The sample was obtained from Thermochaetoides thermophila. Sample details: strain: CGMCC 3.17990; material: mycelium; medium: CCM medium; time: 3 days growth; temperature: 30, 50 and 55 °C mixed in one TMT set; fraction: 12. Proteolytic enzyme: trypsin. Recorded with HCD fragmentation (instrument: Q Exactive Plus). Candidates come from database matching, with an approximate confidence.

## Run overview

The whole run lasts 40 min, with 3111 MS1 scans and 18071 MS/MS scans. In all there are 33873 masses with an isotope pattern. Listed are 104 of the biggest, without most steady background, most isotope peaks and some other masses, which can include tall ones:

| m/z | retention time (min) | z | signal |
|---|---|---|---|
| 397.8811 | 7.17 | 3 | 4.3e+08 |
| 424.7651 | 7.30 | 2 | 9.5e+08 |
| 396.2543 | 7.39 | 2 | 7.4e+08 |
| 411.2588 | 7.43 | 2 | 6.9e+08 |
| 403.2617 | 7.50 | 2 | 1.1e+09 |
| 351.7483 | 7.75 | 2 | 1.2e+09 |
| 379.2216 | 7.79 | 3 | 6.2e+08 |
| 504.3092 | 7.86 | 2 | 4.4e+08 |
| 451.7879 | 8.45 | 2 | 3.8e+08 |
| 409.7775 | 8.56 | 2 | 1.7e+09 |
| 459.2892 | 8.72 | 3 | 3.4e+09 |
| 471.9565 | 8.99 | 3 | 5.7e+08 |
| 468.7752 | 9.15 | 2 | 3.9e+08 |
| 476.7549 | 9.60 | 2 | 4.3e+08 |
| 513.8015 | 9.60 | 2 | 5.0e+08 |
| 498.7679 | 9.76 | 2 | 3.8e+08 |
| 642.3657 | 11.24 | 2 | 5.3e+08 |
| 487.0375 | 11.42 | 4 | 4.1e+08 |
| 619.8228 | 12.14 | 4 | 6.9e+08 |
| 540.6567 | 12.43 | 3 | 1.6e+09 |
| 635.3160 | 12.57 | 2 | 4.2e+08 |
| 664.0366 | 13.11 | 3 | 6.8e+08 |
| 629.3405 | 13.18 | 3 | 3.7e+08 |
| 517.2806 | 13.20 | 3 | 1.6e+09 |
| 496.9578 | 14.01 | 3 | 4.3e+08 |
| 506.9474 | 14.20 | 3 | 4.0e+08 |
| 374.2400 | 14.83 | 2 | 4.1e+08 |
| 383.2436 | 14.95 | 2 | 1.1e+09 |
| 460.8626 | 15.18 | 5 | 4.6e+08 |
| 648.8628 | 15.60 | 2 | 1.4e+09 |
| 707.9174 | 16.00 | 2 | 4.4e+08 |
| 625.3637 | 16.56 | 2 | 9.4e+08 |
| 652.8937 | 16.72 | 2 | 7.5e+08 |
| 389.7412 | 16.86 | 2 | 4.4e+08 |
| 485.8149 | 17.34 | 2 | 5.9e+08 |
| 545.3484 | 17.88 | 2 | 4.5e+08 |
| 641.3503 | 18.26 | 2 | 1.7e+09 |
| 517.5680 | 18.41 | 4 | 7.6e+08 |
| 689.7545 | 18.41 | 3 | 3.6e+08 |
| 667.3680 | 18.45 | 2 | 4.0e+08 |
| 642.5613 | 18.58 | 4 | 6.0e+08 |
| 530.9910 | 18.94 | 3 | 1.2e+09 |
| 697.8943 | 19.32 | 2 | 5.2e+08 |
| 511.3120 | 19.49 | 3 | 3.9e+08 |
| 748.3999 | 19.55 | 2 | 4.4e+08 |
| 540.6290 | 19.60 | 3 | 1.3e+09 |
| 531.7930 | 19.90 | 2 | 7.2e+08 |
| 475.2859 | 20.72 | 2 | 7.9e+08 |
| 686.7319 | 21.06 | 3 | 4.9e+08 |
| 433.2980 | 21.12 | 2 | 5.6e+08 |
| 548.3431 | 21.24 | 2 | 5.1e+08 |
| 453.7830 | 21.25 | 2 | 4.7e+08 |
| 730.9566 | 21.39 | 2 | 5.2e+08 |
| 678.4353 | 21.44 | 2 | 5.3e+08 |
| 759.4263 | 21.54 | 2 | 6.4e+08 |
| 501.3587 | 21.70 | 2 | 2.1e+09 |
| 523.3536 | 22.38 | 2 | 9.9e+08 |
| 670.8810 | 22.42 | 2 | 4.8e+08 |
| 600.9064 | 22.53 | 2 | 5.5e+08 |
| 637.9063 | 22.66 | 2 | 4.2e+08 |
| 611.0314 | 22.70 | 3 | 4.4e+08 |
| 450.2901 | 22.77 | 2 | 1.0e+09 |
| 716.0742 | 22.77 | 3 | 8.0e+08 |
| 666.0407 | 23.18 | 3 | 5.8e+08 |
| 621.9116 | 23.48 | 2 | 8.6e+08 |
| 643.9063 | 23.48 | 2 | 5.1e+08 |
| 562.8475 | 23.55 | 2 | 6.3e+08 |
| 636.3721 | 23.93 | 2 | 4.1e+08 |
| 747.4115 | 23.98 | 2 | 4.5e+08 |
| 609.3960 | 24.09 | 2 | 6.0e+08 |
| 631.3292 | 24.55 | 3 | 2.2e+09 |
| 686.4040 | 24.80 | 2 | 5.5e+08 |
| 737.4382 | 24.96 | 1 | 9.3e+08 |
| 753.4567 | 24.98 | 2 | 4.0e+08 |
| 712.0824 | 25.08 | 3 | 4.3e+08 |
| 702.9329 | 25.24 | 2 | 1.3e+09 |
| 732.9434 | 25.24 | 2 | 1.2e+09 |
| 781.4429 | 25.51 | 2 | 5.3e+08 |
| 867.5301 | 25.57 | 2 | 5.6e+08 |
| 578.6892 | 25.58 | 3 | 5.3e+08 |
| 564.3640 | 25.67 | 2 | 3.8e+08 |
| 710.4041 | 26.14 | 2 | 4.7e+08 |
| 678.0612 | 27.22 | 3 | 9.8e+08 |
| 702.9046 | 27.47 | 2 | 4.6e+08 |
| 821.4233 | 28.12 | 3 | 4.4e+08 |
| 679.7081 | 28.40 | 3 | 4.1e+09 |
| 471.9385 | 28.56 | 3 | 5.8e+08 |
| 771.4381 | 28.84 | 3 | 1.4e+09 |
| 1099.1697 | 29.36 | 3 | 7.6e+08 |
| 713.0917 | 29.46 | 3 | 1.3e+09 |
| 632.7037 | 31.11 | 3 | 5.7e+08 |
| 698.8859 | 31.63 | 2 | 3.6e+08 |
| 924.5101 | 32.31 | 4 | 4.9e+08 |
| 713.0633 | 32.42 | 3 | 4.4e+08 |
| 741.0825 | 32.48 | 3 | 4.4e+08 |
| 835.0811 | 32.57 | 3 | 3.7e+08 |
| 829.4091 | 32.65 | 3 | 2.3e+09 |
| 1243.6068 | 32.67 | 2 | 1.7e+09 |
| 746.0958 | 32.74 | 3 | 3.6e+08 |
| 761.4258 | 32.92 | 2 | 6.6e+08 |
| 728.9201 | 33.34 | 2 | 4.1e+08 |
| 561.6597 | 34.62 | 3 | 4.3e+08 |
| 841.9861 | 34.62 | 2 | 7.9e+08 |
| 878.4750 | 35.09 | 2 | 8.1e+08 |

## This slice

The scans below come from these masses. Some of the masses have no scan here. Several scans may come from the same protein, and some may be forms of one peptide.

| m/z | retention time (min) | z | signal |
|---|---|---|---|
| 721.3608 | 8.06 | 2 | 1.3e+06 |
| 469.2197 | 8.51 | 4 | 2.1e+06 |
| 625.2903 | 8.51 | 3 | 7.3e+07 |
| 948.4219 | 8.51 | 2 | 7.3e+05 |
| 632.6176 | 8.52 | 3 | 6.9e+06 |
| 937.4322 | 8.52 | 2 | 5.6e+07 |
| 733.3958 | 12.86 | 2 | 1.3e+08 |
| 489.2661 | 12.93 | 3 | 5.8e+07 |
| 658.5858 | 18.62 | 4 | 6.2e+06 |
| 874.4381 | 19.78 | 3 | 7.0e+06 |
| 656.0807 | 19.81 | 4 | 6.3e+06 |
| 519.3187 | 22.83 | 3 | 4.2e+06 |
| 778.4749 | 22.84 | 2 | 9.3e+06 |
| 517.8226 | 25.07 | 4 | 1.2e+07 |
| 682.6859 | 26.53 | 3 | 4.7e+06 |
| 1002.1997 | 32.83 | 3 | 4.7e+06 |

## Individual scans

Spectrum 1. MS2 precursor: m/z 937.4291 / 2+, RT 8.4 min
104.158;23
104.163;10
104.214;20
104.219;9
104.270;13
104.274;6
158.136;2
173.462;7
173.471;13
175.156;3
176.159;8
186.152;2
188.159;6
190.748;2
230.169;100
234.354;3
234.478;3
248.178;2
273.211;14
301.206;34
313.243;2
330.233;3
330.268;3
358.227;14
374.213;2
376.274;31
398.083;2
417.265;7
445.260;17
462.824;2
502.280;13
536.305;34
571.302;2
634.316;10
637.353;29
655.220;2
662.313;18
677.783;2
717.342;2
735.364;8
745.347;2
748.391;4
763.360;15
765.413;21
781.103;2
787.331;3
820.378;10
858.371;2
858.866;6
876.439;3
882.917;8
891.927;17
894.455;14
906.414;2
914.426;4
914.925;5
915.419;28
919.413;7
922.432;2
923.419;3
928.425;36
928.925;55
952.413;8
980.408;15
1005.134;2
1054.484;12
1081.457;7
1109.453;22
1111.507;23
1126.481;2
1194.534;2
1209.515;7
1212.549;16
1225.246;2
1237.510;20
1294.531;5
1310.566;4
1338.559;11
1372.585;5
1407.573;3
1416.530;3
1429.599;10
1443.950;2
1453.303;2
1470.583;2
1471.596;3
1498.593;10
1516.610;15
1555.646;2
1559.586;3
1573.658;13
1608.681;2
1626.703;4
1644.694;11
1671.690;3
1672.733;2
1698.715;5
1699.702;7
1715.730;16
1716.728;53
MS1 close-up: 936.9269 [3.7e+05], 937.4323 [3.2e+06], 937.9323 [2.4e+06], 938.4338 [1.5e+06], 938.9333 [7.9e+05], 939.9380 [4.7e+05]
Annotation: y1+ at 376.274; y2+ at 536.305; y3+ at 637.353; y4+ at 765.413; y5+ at 894.455; y6+ at 1054.484; y7+ at 1111.507; y8+ at 1212.549; y9+ at 1372.585; y10+ at 1429.599; y12+ at 1573.658; y12++ at 787.331; b1+ at 301.206; b2+ at 358.227; b3+ at 445.260; b4+ at 502.280; b5+ at 662.313; b6+ at 763.360; b7+ at 820.378; b8+ at 980.408; b9+ at 1109.453; b10+ at 1237.510; b11+ at 1338.559; b12+ at 1498.593; y4-NH3+ at 748.391; y5-H2O+ at 876.439; y8-H2O+ at 1194.534; y9-H2O++ at 677.783; y12-H2O+ at 1555.646; b6-H2O+ at 745.347; a1+ at 273.211; a2+ at 330.233; a3+ at 417.265; a5+ at 634.316; a6+ at 735.364; a8+ at 952.413; a9+ at 1081.457; a10+ at 1209.515; a11+ at 1310.566; parent-H2O++ at 928.425; parent-NH3++ at 928.925; cleaved tag at 230.169
Candidate peptides:
- [TMT6plex]-AGSGC[Carbamidomethyl]TGC[Carbamidomethyl]EQTC[Carbamidomethyl]K[TMT6plex] 99%

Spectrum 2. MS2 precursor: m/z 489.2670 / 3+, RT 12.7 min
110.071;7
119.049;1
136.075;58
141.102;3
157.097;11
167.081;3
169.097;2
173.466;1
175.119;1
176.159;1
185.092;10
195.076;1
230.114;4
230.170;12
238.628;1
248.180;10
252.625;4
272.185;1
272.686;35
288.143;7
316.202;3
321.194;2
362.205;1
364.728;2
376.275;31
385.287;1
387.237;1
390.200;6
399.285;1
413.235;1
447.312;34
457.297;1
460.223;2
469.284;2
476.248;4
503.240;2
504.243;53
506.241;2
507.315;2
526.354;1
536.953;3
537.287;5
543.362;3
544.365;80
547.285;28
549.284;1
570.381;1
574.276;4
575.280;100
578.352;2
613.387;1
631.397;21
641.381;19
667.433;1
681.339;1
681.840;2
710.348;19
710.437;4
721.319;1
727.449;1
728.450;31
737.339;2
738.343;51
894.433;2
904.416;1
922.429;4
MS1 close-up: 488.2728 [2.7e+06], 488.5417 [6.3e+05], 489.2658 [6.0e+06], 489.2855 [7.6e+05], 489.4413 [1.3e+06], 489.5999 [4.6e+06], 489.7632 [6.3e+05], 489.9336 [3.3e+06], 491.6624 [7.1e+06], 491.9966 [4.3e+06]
Annotation: y1+ at 376.275; y2+ at 447.312; y3+ at 544.365; y3++ at 272.686; y4+ at 631.397; y4++ at 316.202; y5+ at 728.450; y5++ at 364.728; b1+ at 390.200; b2+ at 504.243; b3+ at 575.280; b4+ at 738.343; b6+ at 922.429; y3-H2O+ at 526.354; y4-H2O+ at 613.387; y5-H2O+ at 710.437; b4-NH3+ at 721.319; b6-H2O+ at 904.416; a1+ at 362.205; a2+ at 476.248; a3+ at 547.285; a4+ at 710.348; a6+ at 894.433; int(PA-CO) at 141.102; int(PS-CO) at 157.097; int(PS-H2O) at 167.081; int(PA) at 169.097; int(PS) at 185.092; Imm-Y at 136.075; cleaved tag at 230.170
Candidate peptides:
- [TMT6plex]-C[Carbamidomethyl]NAYPSPAK[TMT6plex] 99%

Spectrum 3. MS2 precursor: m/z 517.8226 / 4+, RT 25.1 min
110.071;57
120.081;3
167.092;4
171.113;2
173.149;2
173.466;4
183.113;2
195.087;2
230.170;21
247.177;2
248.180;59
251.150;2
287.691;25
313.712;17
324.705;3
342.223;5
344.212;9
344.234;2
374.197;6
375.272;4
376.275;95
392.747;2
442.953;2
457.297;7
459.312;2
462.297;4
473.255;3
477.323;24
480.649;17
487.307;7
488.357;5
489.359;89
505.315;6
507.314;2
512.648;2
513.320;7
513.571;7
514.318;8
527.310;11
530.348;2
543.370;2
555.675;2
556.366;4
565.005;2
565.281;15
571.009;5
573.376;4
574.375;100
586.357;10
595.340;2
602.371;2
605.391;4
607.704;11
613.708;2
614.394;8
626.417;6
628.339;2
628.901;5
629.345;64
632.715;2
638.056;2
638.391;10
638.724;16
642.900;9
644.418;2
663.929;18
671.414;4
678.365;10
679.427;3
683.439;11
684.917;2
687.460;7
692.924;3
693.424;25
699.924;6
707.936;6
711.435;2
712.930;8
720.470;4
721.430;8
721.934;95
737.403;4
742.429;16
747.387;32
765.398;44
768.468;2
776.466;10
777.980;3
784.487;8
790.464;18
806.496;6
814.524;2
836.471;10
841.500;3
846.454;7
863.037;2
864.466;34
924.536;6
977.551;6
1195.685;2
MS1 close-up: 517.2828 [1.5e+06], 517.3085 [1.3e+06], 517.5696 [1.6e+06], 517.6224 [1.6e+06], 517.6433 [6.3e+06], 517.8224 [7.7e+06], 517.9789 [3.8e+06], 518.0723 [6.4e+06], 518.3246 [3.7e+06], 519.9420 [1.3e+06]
Annotation: y1+ at 376.275; y2+ at 489.359; y6++ at 614.394; y7++ at 663.929; y7+++ at 442.953; y8++ at 720.470; y8+++ at 480.649; y9++ at 777.980; y11++ at 863.037; b1+ at 344.212; b3+ at 514.318; b4+ at 629.345; b5+ at 742.429; b6+ at 841.500; b10++ at 790.464; parent-H2O++++ at 513.320; parent-NH3++++ at 513.571; Imm-F at 120.081; cleaved tag at 230.170
Candidate peptides:
- [TMT6plex]-NGIDLVAYFK[TMT6plex]LK[TMT6plex] 95%

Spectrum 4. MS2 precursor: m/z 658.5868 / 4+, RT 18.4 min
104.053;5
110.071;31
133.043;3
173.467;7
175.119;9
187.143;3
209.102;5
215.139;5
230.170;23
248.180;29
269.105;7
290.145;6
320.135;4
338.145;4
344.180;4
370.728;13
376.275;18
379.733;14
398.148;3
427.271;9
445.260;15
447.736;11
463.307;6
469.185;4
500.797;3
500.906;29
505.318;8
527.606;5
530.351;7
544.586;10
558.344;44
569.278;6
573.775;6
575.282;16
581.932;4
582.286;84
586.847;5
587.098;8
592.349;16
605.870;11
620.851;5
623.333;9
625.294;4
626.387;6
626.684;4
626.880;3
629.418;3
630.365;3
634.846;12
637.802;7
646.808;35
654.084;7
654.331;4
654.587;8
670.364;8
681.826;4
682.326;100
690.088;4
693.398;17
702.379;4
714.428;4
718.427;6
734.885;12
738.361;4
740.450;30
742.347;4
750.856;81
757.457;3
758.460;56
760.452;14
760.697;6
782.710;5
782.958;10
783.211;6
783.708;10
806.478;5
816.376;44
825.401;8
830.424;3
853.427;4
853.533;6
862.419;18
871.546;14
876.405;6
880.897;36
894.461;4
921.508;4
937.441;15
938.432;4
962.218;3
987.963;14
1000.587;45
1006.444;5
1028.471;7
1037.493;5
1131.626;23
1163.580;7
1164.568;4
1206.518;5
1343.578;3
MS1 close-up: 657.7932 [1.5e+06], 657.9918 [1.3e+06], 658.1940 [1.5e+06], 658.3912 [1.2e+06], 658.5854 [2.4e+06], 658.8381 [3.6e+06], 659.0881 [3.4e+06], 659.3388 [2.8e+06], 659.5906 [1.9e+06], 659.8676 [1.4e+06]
Annotation: y1+ at 376.275; y2+ at 463.307; y3+ at 623.333; y4+ at 738.361; y5+ at 894.461; y5++ at 447.736; y8++ at 582.286; y9++ at 646.808; y10++ at 682.326; y11++ at 750.856; y11+++ at 500.906; y12++ at 816.376; y12+++ at 544.586; y13++ at 880.897; y14++ at 937.441; y14+++ at 625.294; y15++ at 987.963; y16++ at 1037.493; y18++++ at 569.278; b3+ at 445.260; b4+ at 558.344; b6+ at 758.460; b7+ at 871.546; b8+ at 1000.587; b9+ at 1131.626; b10++ at 634.846; b11++ at 670.364; b12++ at 734.885; y8-NH3++ at 573.775; y9-H2O++ at 637.802; y11-NH3++ at 742.347; b6-H2O+ at 740.450; b7-H2O+ at 853.533; a4+ at 530.351; parent-H2O++++ at 654.084; parent-NH3++++ at 654.331; int(TI-CO) at 187.143; int(HA) at 209.102; int(TI) at 215.139; int(MH) at 269.105; int(HAQ[Deamidated]) at 338.145; int(TIE) at 344.180; int(EMH) at 398.148; int(EMHA) at 469.185; Imm-M at 104.053; Imm-H at 110.071; Imm-C(cam) at 133.043; cleaved tag at 230.170; parent-NH3++++ isotope at 654.587
Candidate peptides:
- [TMT6plex]-AGSIVTIEMHAQ[Deamidated]PGDRDC[Carbamidomethyl]SK[TMT6plex] 99%

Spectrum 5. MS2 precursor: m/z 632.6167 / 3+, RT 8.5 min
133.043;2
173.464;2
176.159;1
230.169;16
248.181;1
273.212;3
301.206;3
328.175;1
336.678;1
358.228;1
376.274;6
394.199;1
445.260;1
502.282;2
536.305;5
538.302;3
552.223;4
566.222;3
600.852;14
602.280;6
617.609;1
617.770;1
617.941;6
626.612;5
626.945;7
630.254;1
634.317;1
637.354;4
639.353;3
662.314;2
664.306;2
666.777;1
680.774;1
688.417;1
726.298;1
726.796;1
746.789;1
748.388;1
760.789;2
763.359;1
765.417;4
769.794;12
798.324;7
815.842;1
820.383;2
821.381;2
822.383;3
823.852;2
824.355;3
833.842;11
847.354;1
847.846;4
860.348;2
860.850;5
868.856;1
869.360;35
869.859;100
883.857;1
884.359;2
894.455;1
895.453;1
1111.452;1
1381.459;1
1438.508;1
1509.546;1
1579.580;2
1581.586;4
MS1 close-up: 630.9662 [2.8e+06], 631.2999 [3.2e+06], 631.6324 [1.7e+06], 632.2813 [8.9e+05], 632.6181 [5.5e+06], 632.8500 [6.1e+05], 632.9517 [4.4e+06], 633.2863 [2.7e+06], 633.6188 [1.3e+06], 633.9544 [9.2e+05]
Against scan 1, the neutral mass is about 21.98 Da heavier. Shared peaks include that scan's b4+, b5+, b6+, b7+, y1+, y2+, y3+ and y4+. Shifted by that mass, divided by the ion's charge: that scan's y12++ to 798.324.
Annotation: y1+ at 376.274; y2+ at 536.305; y3+ at 637.354; y4+ at 765.417; y8++ at 617.770; y10++ at 726.298; y12++ at 798.324; b1+ at 301.206; b2+ at 358.228; b3+ at 445.260; b4+ at 502.282; b5+ at 662.314; b6+ at 763.359; b7+ at 820.383; y4-NH3+ at 748.388; a1+ at 273.212; a5+ at 634.317; parent-H2O+++ at 626.612; parent-NH3+++ at 626.945; Imm-C(cam) at 133.043; cleaved tag at 230.169; y10++ isotope at 726.796
Candidate peptides:
- [TMT6plex]-AGSGC[Carbamidomethyl]TGC[Carbamidomethyl]EQTC[Carbamidomethyl]K[TMT6plex] with a sodium ion in place of a proton (+21.982 Da) (unlocalised) 90%

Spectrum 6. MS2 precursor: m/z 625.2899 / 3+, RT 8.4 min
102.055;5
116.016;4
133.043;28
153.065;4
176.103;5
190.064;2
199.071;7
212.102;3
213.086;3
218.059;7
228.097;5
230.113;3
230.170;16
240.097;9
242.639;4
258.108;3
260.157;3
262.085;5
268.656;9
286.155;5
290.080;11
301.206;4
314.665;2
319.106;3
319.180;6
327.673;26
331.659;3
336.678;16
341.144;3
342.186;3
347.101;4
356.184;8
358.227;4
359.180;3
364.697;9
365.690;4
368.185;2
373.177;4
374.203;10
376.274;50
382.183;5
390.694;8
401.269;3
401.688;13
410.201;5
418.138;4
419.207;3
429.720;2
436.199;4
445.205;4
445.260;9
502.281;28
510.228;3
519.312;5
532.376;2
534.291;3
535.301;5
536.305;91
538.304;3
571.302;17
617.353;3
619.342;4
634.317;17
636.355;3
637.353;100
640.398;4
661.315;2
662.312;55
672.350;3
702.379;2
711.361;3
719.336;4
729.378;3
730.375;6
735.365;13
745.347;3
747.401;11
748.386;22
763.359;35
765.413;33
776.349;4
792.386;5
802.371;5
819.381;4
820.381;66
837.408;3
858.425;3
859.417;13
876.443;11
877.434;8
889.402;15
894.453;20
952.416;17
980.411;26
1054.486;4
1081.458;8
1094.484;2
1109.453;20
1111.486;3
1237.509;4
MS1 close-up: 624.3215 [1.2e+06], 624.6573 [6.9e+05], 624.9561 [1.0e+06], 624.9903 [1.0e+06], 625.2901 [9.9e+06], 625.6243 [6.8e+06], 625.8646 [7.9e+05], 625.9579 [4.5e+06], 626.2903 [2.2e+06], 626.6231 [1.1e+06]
The same neutral mass as scan 1, in a different charge state and at about the same time. The peaks in common include that scan's b9+, b10+, y1+, y2+, y3+, y4+, y5+ and y6+.
Annotation: y1+ at 376.274; y2+ at 536.305; y2++ at 268.656; y3+ at 637.353; y3++ at 319.180; y4+ at 765.413; y5+ at 894.453; y6+ at 1054.486; b1+ at 301.206; b2+ at 358.227; b3+ at 445.260; b4+ at 502.281; b5+ at 662.312; b6+ at 763.359; b7+ at 820.381; b8+ at 980.411; b9+ at 1109.453; b10+ at 1237.509; y3-H2O+ at 619.342; y4-H2O+ at 747.401; y4-NH3+ at 748.386; y4-H2O++ at 374.203; y5-H2O+ at 876.443; y5-NH3+ at 877.434; y7-NH3+ at 1094.484; b6-H2O+ at 745.347; b7-H2O+ at 802.371; a5+ at 634.317; a6+ at 735.365; a7+ at 792.386; a8+ at 952.416; a9+ at 1081.458; int(GC[Carbamidomethyl]-CO) at 190.064; int(QT-H2O) at 212.102; int(GC[Carbamidomethyl]) at 218.059; int(QT) at 230.113; int(EQ-H2O) at 240.097; int(EQ) at 258.108; int(C[Carbamidomethyl]T) at 262.085; int(C[Carbamidomethyl]E) at 290.080; int(GC[Carbamidomethyl]T) at 319.106; int(GC[Carbamidomethyl]E) at 347.101; int(C[Carbamidomethyl]EQ) at 418.138; Imm-E at 102.055; Imm-C(cam) at 133.043; cleaved tag at 230.170
Candidate peptides:
- [TMT6plex]-AGSGC[Carbamidomethyl]TGC[Carbamidomethyl]EQTC[Carbamidomethyl]K[TMT6plex] 99%

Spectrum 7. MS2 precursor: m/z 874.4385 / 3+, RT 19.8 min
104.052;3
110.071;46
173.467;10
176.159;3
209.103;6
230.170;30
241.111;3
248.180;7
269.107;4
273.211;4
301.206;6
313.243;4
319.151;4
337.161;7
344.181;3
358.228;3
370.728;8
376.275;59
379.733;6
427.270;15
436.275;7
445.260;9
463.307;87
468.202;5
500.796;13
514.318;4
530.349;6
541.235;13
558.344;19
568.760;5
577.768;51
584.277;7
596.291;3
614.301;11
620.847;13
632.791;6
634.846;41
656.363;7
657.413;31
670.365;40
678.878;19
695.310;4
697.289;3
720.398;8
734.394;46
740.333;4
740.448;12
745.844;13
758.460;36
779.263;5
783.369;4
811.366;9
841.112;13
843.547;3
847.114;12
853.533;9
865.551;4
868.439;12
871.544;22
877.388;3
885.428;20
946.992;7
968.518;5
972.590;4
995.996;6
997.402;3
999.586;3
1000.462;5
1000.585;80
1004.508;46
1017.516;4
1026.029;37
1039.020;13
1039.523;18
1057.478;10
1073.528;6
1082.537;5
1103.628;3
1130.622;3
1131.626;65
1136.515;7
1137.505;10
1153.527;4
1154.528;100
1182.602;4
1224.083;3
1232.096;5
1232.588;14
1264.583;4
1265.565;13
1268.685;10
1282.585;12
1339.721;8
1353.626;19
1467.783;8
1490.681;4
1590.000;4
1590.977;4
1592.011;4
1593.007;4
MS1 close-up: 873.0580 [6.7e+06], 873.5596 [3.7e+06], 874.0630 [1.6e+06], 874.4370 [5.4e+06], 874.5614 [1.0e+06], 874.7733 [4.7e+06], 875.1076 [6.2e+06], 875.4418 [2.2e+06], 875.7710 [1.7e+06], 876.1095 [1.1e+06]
Relative to scan 4, the neutral mass is about 10.02 Da lighter. Recurring here: that scan's b6+, b7+, b8+, b9+, b10++, b11++, y1+ and y2+. Shifted by that mass, divided by the ion's charge: that scan's y11++ to 745.844, y12++ to 811.366.
Annotation: y1+ at 376.275; y2+ at 463.307; y3+ at 614.301; y5+ at 885.428; y6+ at 1000.462; y7+ at 1057.478; y8+ at 1154.528; y8++ at 577.768; y9+ at 1282.585; y10+ at 1353.626; y11+ at 1490.681; y11++ at 745.844; y12++ at 811.366; b1+ at 301.206; b2+ at 358.228; b3+ at 445.260; b4+ at 558.344; b5+ at 657.413; b6+ at 758.460; b7+ at 871.544; b8+ at 1000.585; b9+ at 1131.626; b10+ at 1268.685; b10++ at 634.846; b11+ at 1339.721; b11++ at 670.365; b12+ at 1467.783; b12++ at 734.394; b16++ at 946.992; b17++ at 1004.508; y3-H2O+ at 596.291; y8-H2O+ at 1136.515; y8-NH3+ at 1137.505; y8-H2O++ at 568.760; y9-H2O+ at 1264.583; y9-NH3+ at 1265.565; y9-H2O++ at 632.791; b6-H2O+ at 740.448; b7-H2O+ at 853.533; b17-NH3++ at 995.996; a1+ at 273.211; a4+ at 530.349; a7+ at 843.547; a8+ at 972.590; a9+ at 1103.628; parent-H2O+++ at 868.439; int(HA) at 209.103; int(MH-CO) at 241.111; int(MH) at 269.107; int(HAQ) at 337.161; int(TIE) at 344.181; int(MHAQ) at 468.202; int(PGDRD) at 541.235; Imm-M at 104.052; Imm-H at 110.071; cleaved tag at 230.170
Candidate peptides:
- [TMT6plex]-AGSIVTIEMHAQPGDRDC[Trioxidation]SK[TMT6plex] 90%

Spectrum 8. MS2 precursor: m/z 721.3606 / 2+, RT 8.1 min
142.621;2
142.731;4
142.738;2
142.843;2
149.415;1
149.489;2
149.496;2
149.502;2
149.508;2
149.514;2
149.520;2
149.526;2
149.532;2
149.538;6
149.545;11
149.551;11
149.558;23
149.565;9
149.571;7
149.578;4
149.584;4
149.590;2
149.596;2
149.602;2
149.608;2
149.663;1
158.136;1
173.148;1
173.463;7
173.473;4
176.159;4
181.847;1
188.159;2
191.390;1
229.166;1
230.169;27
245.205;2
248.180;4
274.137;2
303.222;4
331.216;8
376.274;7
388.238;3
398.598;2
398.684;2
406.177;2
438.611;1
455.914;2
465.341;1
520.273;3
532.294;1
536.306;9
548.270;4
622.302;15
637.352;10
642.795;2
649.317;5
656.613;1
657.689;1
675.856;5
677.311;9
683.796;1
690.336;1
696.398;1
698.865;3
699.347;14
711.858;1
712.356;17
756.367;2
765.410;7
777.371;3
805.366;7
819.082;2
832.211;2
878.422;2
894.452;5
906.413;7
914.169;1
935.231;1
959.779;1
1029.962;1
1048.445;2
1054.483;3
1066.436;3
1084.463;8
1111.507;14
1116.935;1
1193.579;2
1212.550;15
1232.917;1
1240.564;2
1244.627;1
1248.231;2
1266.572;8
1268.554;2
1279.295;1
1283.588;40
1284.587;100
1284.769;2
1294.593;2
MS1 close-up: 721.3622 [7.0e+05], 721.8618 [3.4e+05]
Relative to scan 1, this peptide measures about 432.14 Da lighter. Recurring here: scan 1's y1+, y2+, y3+, y4+, y5+, y6+ and y7+. Moved by the same mass: that scan's b6+ to 331.216 (b1+ here), b7+ to 388.238 (b2+ here), b8+ to 548.270 (b3+ here), b9+ to 677.311 (b4+ here), b10+ to 805.366 (b5+ here).
Annotation: y1+ at 376.274; y2+ at 536.306; y3+ at 637.352; y4+ at 765.410; y5+ at 894.452; y6+ at 1054.483; y7+ at 1111.507; b1+ at 331.216; b2+ at 388.238; b3+ at 548.270; b4+ at 677.311; b5+ at 805.366; b6+ at 906.413; b7+ at 1066.436; b7-H2O+ at 1048.445; a1+ at 303.222; a3+ at 520.273; a4+ at 649.317; a5+ at 777.371; a6+ at 878.422; parent-H2O++ at 712.356; cleaved tag at 230.169
Candidate peptides:
- [TMT6plex]-TGC[Carbamidomethyl]EQTC[Carbamidomethyl]K[TMT6plex] 99%

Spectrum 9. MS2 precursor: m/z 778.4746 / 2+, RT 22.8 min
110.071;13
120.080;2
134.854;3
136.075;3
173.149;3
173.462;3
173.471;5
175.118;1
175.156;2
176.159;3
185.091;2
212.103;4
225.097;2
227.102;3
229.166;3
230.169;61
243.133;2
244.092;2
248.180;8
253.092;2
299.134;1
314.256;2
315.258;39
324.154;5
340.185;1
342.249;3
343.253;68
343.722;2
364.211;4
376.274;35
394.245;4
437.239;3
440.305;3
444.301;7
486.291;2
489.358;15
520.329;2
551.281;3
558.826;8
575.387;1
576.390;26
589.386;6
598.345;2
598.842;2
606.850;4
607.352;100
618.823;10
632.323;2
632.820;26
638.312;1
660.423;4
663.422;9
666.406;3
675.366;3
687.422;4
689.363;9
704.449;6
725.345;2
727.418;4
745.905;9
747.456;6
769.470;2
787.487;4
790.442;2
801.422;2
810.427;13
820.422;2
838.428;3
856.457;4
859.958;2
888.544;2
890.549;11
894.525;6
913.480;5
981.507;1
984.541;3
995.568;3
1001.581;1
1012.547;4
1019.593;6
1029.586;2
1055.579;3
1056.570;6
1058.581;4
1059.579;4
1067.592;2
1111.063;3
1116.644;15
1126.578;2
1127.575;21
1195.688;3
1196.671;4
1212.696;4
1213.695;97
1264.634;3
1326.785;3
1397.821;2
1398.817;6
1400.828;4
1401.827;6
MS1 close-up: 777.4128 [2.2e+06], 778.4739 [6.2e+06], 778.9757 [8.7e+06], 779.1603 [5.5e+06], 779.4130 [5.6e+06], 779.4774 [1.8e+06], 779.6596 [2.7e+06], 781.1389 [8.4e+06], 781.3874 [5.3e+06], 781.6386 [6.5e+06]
Annotation: y1+ at 376.274; y2+ at 489.358; y3+ at 576.390; y4+ at 663.422; y6+ at 890.549; y7+ at 1019.593; y8+ at 1116.644; y8++ at 558.826; y9+ at 1213.695; y9++ at 607.352; b1+ at 343.253; b2+ at 440.305; b4+ at 666.406; b8+ at 1067.592; y7-H2O+ at 1001.581; y9-H2O+ at 1195.688; y9-NH3+ at 1196.671; y9-H2O++ at 598.345; y9-NH3++ at 598.842; a1+ at 315.258; parent-H2O++ at 769.470; int(PE) at 227.102; int(EL) at 243.133; int(PPE) at 324.154; int(PEL) at 340.185; int(PPEL) at 437.239; int(PPELN) at 551.281; int(PPELNS) at 638.312; cleaved tag at 230.169
Candidate peptides:
- [TMT6plex]-IPPELNSSIK[TMT6plex] 99%

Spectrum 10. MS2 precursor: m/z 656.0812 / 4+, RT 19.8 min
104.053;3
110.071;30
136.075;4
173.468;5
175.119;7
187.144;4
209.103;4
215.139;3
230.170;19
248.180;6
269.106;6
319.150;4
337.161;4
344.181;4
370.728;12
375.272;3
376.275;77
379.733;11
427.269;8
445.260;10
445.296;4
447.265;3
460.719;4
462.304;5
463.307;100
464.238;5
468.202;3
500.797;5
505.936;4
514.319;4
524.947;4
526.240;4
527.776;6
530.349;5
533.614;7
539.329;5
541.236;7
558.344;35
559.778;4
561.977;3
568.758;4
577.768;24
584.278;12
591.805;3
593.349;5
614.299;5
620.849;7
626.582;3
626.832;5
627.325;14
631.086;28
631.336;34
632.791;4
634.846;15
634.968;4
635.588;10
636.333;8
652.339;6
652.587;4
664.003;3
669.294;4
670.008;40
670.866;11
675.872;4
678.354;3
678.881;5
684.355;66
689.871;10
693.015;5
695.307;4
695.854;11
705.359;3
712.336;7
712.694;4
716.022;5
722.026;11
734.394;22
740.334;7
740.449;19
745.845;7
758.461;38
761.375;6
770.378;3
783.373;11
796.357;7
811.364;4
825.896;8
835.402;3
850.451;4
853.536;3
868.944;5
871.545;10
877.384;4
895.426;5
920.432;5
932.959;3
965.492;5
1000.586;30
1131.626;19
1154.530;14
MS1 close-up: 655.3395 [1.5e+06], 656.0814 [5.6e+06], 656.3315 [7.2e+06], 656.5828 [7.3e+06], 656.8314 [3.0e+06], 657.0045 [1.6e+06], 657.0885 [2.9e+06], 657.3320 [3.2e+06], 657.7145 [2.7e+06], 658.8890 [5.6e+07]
Same neutral mass as scan 7, in a different charge state and at about the same time. Recurring here: scan 7's b12++, y1+, y2+, y3+, y8+, y8++, y11++ and y12++.
Annotation: y1+ at 376.275; y2+ at 463.307; y3+ at 614.299; y8+ at 1154.530; y8++ at 577.768; y11++ at 745.845; y12++ at 811.364; b3+ at 445.260; b4+ at 558.344; b6+ at 758.461; b7+ at 871.545; b8+ at 1000.586; b9+ at 1131.626; b10++ at 634.846; b12++ at 734.394; b15++ at 868.944; b17+++ at 670.008; y2-H2O+ at 445.296; y8-H2O++ at 568.758; y9-H2O++ at 632.791; b6-H2O+ at 740.449; b7-H2O+ at 853.536; a4+ at 530.349; int(TI-CO) at 187.144; int(HA) at 209.103; int(TI) at 215.139; int(MH) at 269.106; int(HAQ) at 337.161; int(TIE) at 344.181; int(MHAQ) at 468.202; int(PGDRD) at 541.236; Imm-M at 104.053; Imm-H at 110.071; cleaved tag at 230.170
Candidate peptides:
- [TMT6plex]-AGSIVTIEMHAQPGDRDC[Trioxidation]SK[TMT6plex] 90%

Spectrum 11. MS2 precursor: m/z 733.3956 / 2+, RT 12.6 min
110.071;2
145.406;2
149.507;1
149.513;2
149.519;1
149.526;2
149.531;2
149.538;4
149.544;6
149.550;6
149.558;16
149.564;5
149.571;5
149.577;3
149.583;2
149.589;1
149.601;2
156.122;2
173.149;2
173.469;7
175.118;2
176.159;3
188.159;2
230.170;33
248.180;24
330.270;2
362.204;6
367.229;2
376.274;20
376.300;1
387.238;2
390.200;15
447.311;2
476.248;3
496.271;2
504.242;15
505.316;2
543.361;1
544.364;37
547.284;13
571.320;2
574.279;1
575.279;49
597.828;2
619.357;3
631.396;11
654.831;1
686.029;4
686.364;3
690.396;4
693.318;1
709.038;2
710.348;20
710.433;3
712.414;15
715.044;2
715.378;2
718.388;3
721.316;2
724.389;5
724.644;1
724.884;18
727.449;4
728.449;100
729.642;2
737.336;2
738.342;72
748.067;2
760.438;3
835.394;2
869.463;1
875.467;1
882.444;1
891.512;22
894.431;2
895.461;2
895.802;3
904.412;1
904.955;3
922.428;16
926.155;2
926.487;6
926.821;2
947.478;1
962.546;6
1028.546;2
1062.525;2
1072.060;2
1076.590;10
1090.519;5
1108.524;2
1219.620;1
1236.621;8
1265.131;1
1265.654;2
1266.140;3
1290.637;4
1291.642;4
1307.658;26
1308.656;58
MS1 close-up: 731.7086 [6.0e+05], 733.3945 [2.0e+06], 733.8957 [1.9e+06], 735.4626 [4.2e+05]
The same neutral mass as scan 2, at another charge and at about the same time. Recurring here: scan 2's b3+, b4+, b6+, y1+, y2+, y3+, y4+ and y5+.
Annotation: y1+ at 376.274; y2+ at 447.311; y3+ at 544.364; y4+ at 631.396; y5+ at 728.449; y6+ at 891.512; y7+ at 962.546; y8+ at 1076.590; b1+ at 390.200; b2+ at 504.242; b3+ at 575.279; b4+ at 738.342; b5+ at 835.394; b6+ at 922.428; b8+ at 1090.519; y5-H2O+ at 710.433; b4-NH3+ at 721.316; b6-H2O+ at 904.412; a1+ at 362.204; a2+ at 476.248; a3+ at 547.284; a4+ at 710.348; a6+ at 894.431; a8+ at 1062.525; parent-H2O++ at 724.389; parent-NH3++ at 724.884; cleaved tag at 230.170
Candidate peptides:
- [TMT6plex]-C[Carbamidomethyl]NAYPSPAK[TMT6plex] 99%

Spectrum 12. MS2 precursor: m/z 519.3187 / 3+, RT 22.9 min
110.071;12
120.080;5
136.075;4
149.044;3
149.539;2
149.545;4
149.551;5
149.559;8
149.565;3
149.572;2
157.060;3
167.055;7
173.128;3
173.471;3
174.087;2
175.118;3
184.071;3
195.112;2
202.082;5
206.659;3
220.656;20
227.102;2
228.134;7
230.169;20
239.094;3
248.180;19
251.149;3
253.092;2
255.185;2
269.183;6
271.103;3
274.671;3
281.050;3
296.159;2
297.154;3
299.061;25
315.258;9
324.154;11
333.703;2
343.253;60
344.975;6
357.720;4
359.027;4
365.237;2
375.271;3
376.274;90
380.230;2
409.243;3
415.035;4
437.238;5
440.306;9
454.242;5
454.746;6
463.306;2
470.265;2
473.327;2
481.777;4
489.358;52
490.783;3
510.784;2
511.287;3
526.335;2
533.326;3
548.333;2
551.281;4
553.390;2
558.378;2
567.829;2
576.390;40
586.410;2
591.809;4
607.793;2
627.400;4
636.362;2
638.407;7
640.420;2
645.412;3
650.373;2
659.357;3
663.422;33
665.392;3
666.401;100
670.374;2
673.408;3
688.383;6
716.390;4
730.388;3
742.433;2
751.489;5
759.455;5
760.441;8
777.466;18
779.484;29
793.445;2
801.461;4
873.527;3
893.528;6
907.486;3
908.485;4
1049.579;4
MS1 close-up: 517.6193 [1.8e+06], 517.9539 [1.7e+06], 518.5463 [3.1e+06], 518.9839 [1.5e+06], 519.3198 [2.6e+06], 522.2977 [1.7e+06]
The same neutral mass as scan 9, in a different charge state and at about the same time. The peaks in common include scan 9's b1+, b2+, b4+, y1+, y2+, y3+ and y4+.
Annotation: y1+ at 376.274; y2+ at 489.358; y3+ at 576.390; y4+ at 663.422; y5+ at 777.466; b1+ at 343.253; b2+ at 440.306; b4+ at 666.401; b5+ at 779.484; b6+ at 893.528; y3-H2O+ at 558.378; y4-H2O+ at 645.412; y5-H2O+ at 759.455; y5-NH3+ at 760.441; y5-H2O++ at 380.230; y6-NH3+ at 873.527; b8-H2O+ at 1049.579; a1+ at 315.258; a4+ at 638.407; a5+ at 751.489; int(NS-CO) at 174.087; int(NS-H2O) at 184.071; int(PP) at 195.112; int(NS) at 202.082; int(PE) at 227.102; int(LN) at 228.134; int(PPE) at 324.154; int(PPEL) at 437.238; int(PPELN) at 551.281; cleaved tag at 230.169
Candidate peptides:
- [TMT6plex]-IPPELNSSIK[TMT6plex] 99%

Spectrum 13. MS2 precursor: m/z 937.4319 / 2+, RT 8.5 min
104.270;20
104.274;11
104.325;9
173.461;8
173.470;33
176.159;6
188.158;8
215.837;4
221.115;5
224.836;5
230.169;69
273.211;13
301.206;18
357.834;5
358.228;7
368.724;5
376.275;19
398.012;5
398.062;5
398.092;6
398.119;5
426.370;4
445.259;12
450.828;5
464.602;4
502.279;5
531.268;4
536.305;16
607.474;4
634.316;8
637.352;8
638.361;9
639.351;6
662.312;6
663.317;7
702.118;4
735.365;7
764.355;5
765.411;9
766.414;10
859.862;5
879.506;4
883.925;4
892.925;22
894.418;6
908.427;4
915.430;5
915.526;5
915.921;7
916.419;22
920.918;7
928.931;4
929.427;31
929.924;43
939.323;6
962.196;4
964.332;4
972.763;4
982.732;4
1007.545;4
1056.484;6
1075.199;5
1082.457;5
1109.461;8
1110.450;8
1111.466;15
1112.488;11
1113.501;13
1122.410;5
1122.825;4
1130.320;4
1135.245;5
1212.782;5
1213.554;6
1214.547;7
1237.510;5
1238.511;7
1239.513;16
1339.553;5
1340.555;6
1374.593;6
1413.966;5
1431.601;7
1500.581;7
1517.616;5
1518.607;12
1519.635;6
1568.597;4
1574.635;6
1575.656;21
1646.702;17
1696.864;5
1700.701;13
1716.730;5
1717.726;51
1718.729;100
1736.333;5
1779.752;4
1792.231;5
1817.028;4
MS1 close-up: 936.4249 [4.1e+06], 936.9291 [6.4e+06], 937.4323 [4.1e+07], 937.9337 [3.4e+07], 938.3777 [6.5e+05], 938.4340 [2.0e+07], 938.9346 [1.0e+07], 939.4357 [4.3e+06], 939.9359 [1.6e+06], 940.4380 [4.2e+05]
The same neutral mass as scan 6, at another charge and at about the same time. Shared peaks include scan 6's b4+, b5+, b9+, b10+, y1+, y2+, y3+ and y4+.
Annotation: y1+ at 376.275; y2+ at 536.305; y3+ at 637.352; y4+ at 765.411; b1+ at 301.206; b2+ at 358.228; b3+ at 445.259; b4+ at 502.279; b5+ at 662.312; b9+ at 1109.461; b10+ at 1237.510; a1+ at 273.211; a5+ at 634.316; cleaved tag at 230.169; b10+ isotope at 1238.511
Candidate peptides:
- [TMT6plex]-AGSGC[Carbamidomethyl]TGC[Carbamidomethyl]EQTC[Carbamidomethyl]K[TMT6plex] 90%

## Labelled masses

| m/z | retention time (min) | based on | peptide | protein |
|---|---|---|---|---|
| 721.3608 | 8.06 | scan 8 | [TMT6plex]-TGC[Carbamidomethyl]EQTC[Carbamidomethyl]K[TMT6plex] | lytic cellulose monooxygenase (C4-dehydrogenating) (G0S408) |
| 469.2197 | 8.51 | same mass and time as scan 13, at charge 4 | [TMT6plex]-AGSGC[Carbamidomethyl]TGC[Carbamidomethyl]EQTC[Carbamidomethyl]K[TMT6plex] | lytic cellulose monooxygenase (C4-dehydrogenating) (G0S408) |
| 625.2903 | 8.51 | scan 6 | [TMT6plex]-AGSGC[Carbamidomethyl]TGC[Carbamidomethyl]EQTC[Carbamidomethyl]K[TMT6plex] | lytic cellulose monooxygenase (C4-dehydrogenating) (G0S408) |
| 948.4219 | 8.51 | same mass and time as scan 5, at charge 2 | [TMT6plex]-AGSGC[Carbamidomethyl]TGC[Carbamidomethyl]EQTC[Carbamidomethyl]K[TMT6plex] plus a sodium ion in place of a proton (+21.982 Da), site not determined | lytic cellulose monooxygenase (C4-dehydrogenating) (G0S408) |
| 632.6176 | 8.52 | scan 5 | [TMT6plex]-AGSGC[Carbamidomethyl]TGC[Carbamidomethyl]EQTC[Carbamidomethyl]K[TMT6plex] with a sodium ion in place of a proton (+21.982 Da); the site is not settled | lytic cellulose monooxygenase (C4-dehydrogenating) (G0S408) |
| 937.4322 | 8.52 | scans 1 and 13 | [TMT6plex]-AGSGC[Carbamidomethyl]TGC[Carbamidomethyl]EQTC[Carbamidomethyl]K[TMT6plex] | lytic cellulose monooxygenase (C4-dehydrogenating) (G0S408) |
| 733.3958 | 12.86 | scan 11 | [TMT6plex]-C[Carbamidomethyl]NAYPSPAK[TMT6plex] | lytic cellulose monooxygenase (C4-dehydrogenating) (G0S408) |
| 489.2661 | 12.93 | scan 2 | [TMT6plex]-C[Carbamidomethyl]NAYPSPAK[TMT6plex] | lytic cellulose monooxygenase (C4-dehydrogenating) (G0S408) |
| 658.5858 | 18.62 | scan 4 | [TMT6plex]-AGSIVTIEMHAQ[Deamidated]PGDRDC[Carbamidomethyl]SK[TMT6plex] | lytic cellulose monooxygenase (C4-dehydrogenating) (G0S408) |
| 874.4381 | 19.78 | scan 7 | [TMT6plex]-AGSIVTIEMHAQPGDRDC[Trioxidation]SK[TMT6plex] | lytic cellulose monooxygenase (C4-dehydrogenating) (G0S408) |
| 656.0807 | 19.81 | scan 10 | [TMT6plex]-AGSIVTIEMHAQPGDRDC[Trioxidation]SK[TMT6plex] | lytic cellulose monooxygenase (C4-dehydrogenating) (G0S408) |
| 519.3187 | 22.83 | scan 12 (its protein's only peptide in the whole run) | [TMT6plex]-IPPELNSSIK[TMT6plex] | Vacuolar protein sorting-associated protein 26-like protein (G0S0E6) (rests on one peptide) |
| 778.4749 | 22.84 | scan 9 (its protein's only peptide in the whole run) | [TMT6plex]-IPPELNSSIK[TMT6plex] | Vacuolar protein sorting-associated protein 26-like protein (G0S0E6) (rests on one peptide) |
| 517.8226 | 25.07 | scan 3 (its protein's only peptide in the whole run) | [TMT6plex]-NGIDLVAYFK[TMT6plex]LK[TMT6plex] | FUN14 family protein (G0S4D9) (rests on one peptide) |
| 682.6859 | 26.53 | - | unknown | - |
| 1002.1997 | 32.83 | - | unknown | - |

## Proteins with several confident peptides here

- Scans 1, 2, 4, 5, 6, 7, 8, 10, 11 and 13: 4 peptides of lytic cellulose monooxygenase (C4-dehydrogenating) (CTHT_0022130, G0S408, Chaetomium thermophilum). These scans cover residues 57-65, 72-91 and 248-260 of its 322 residues.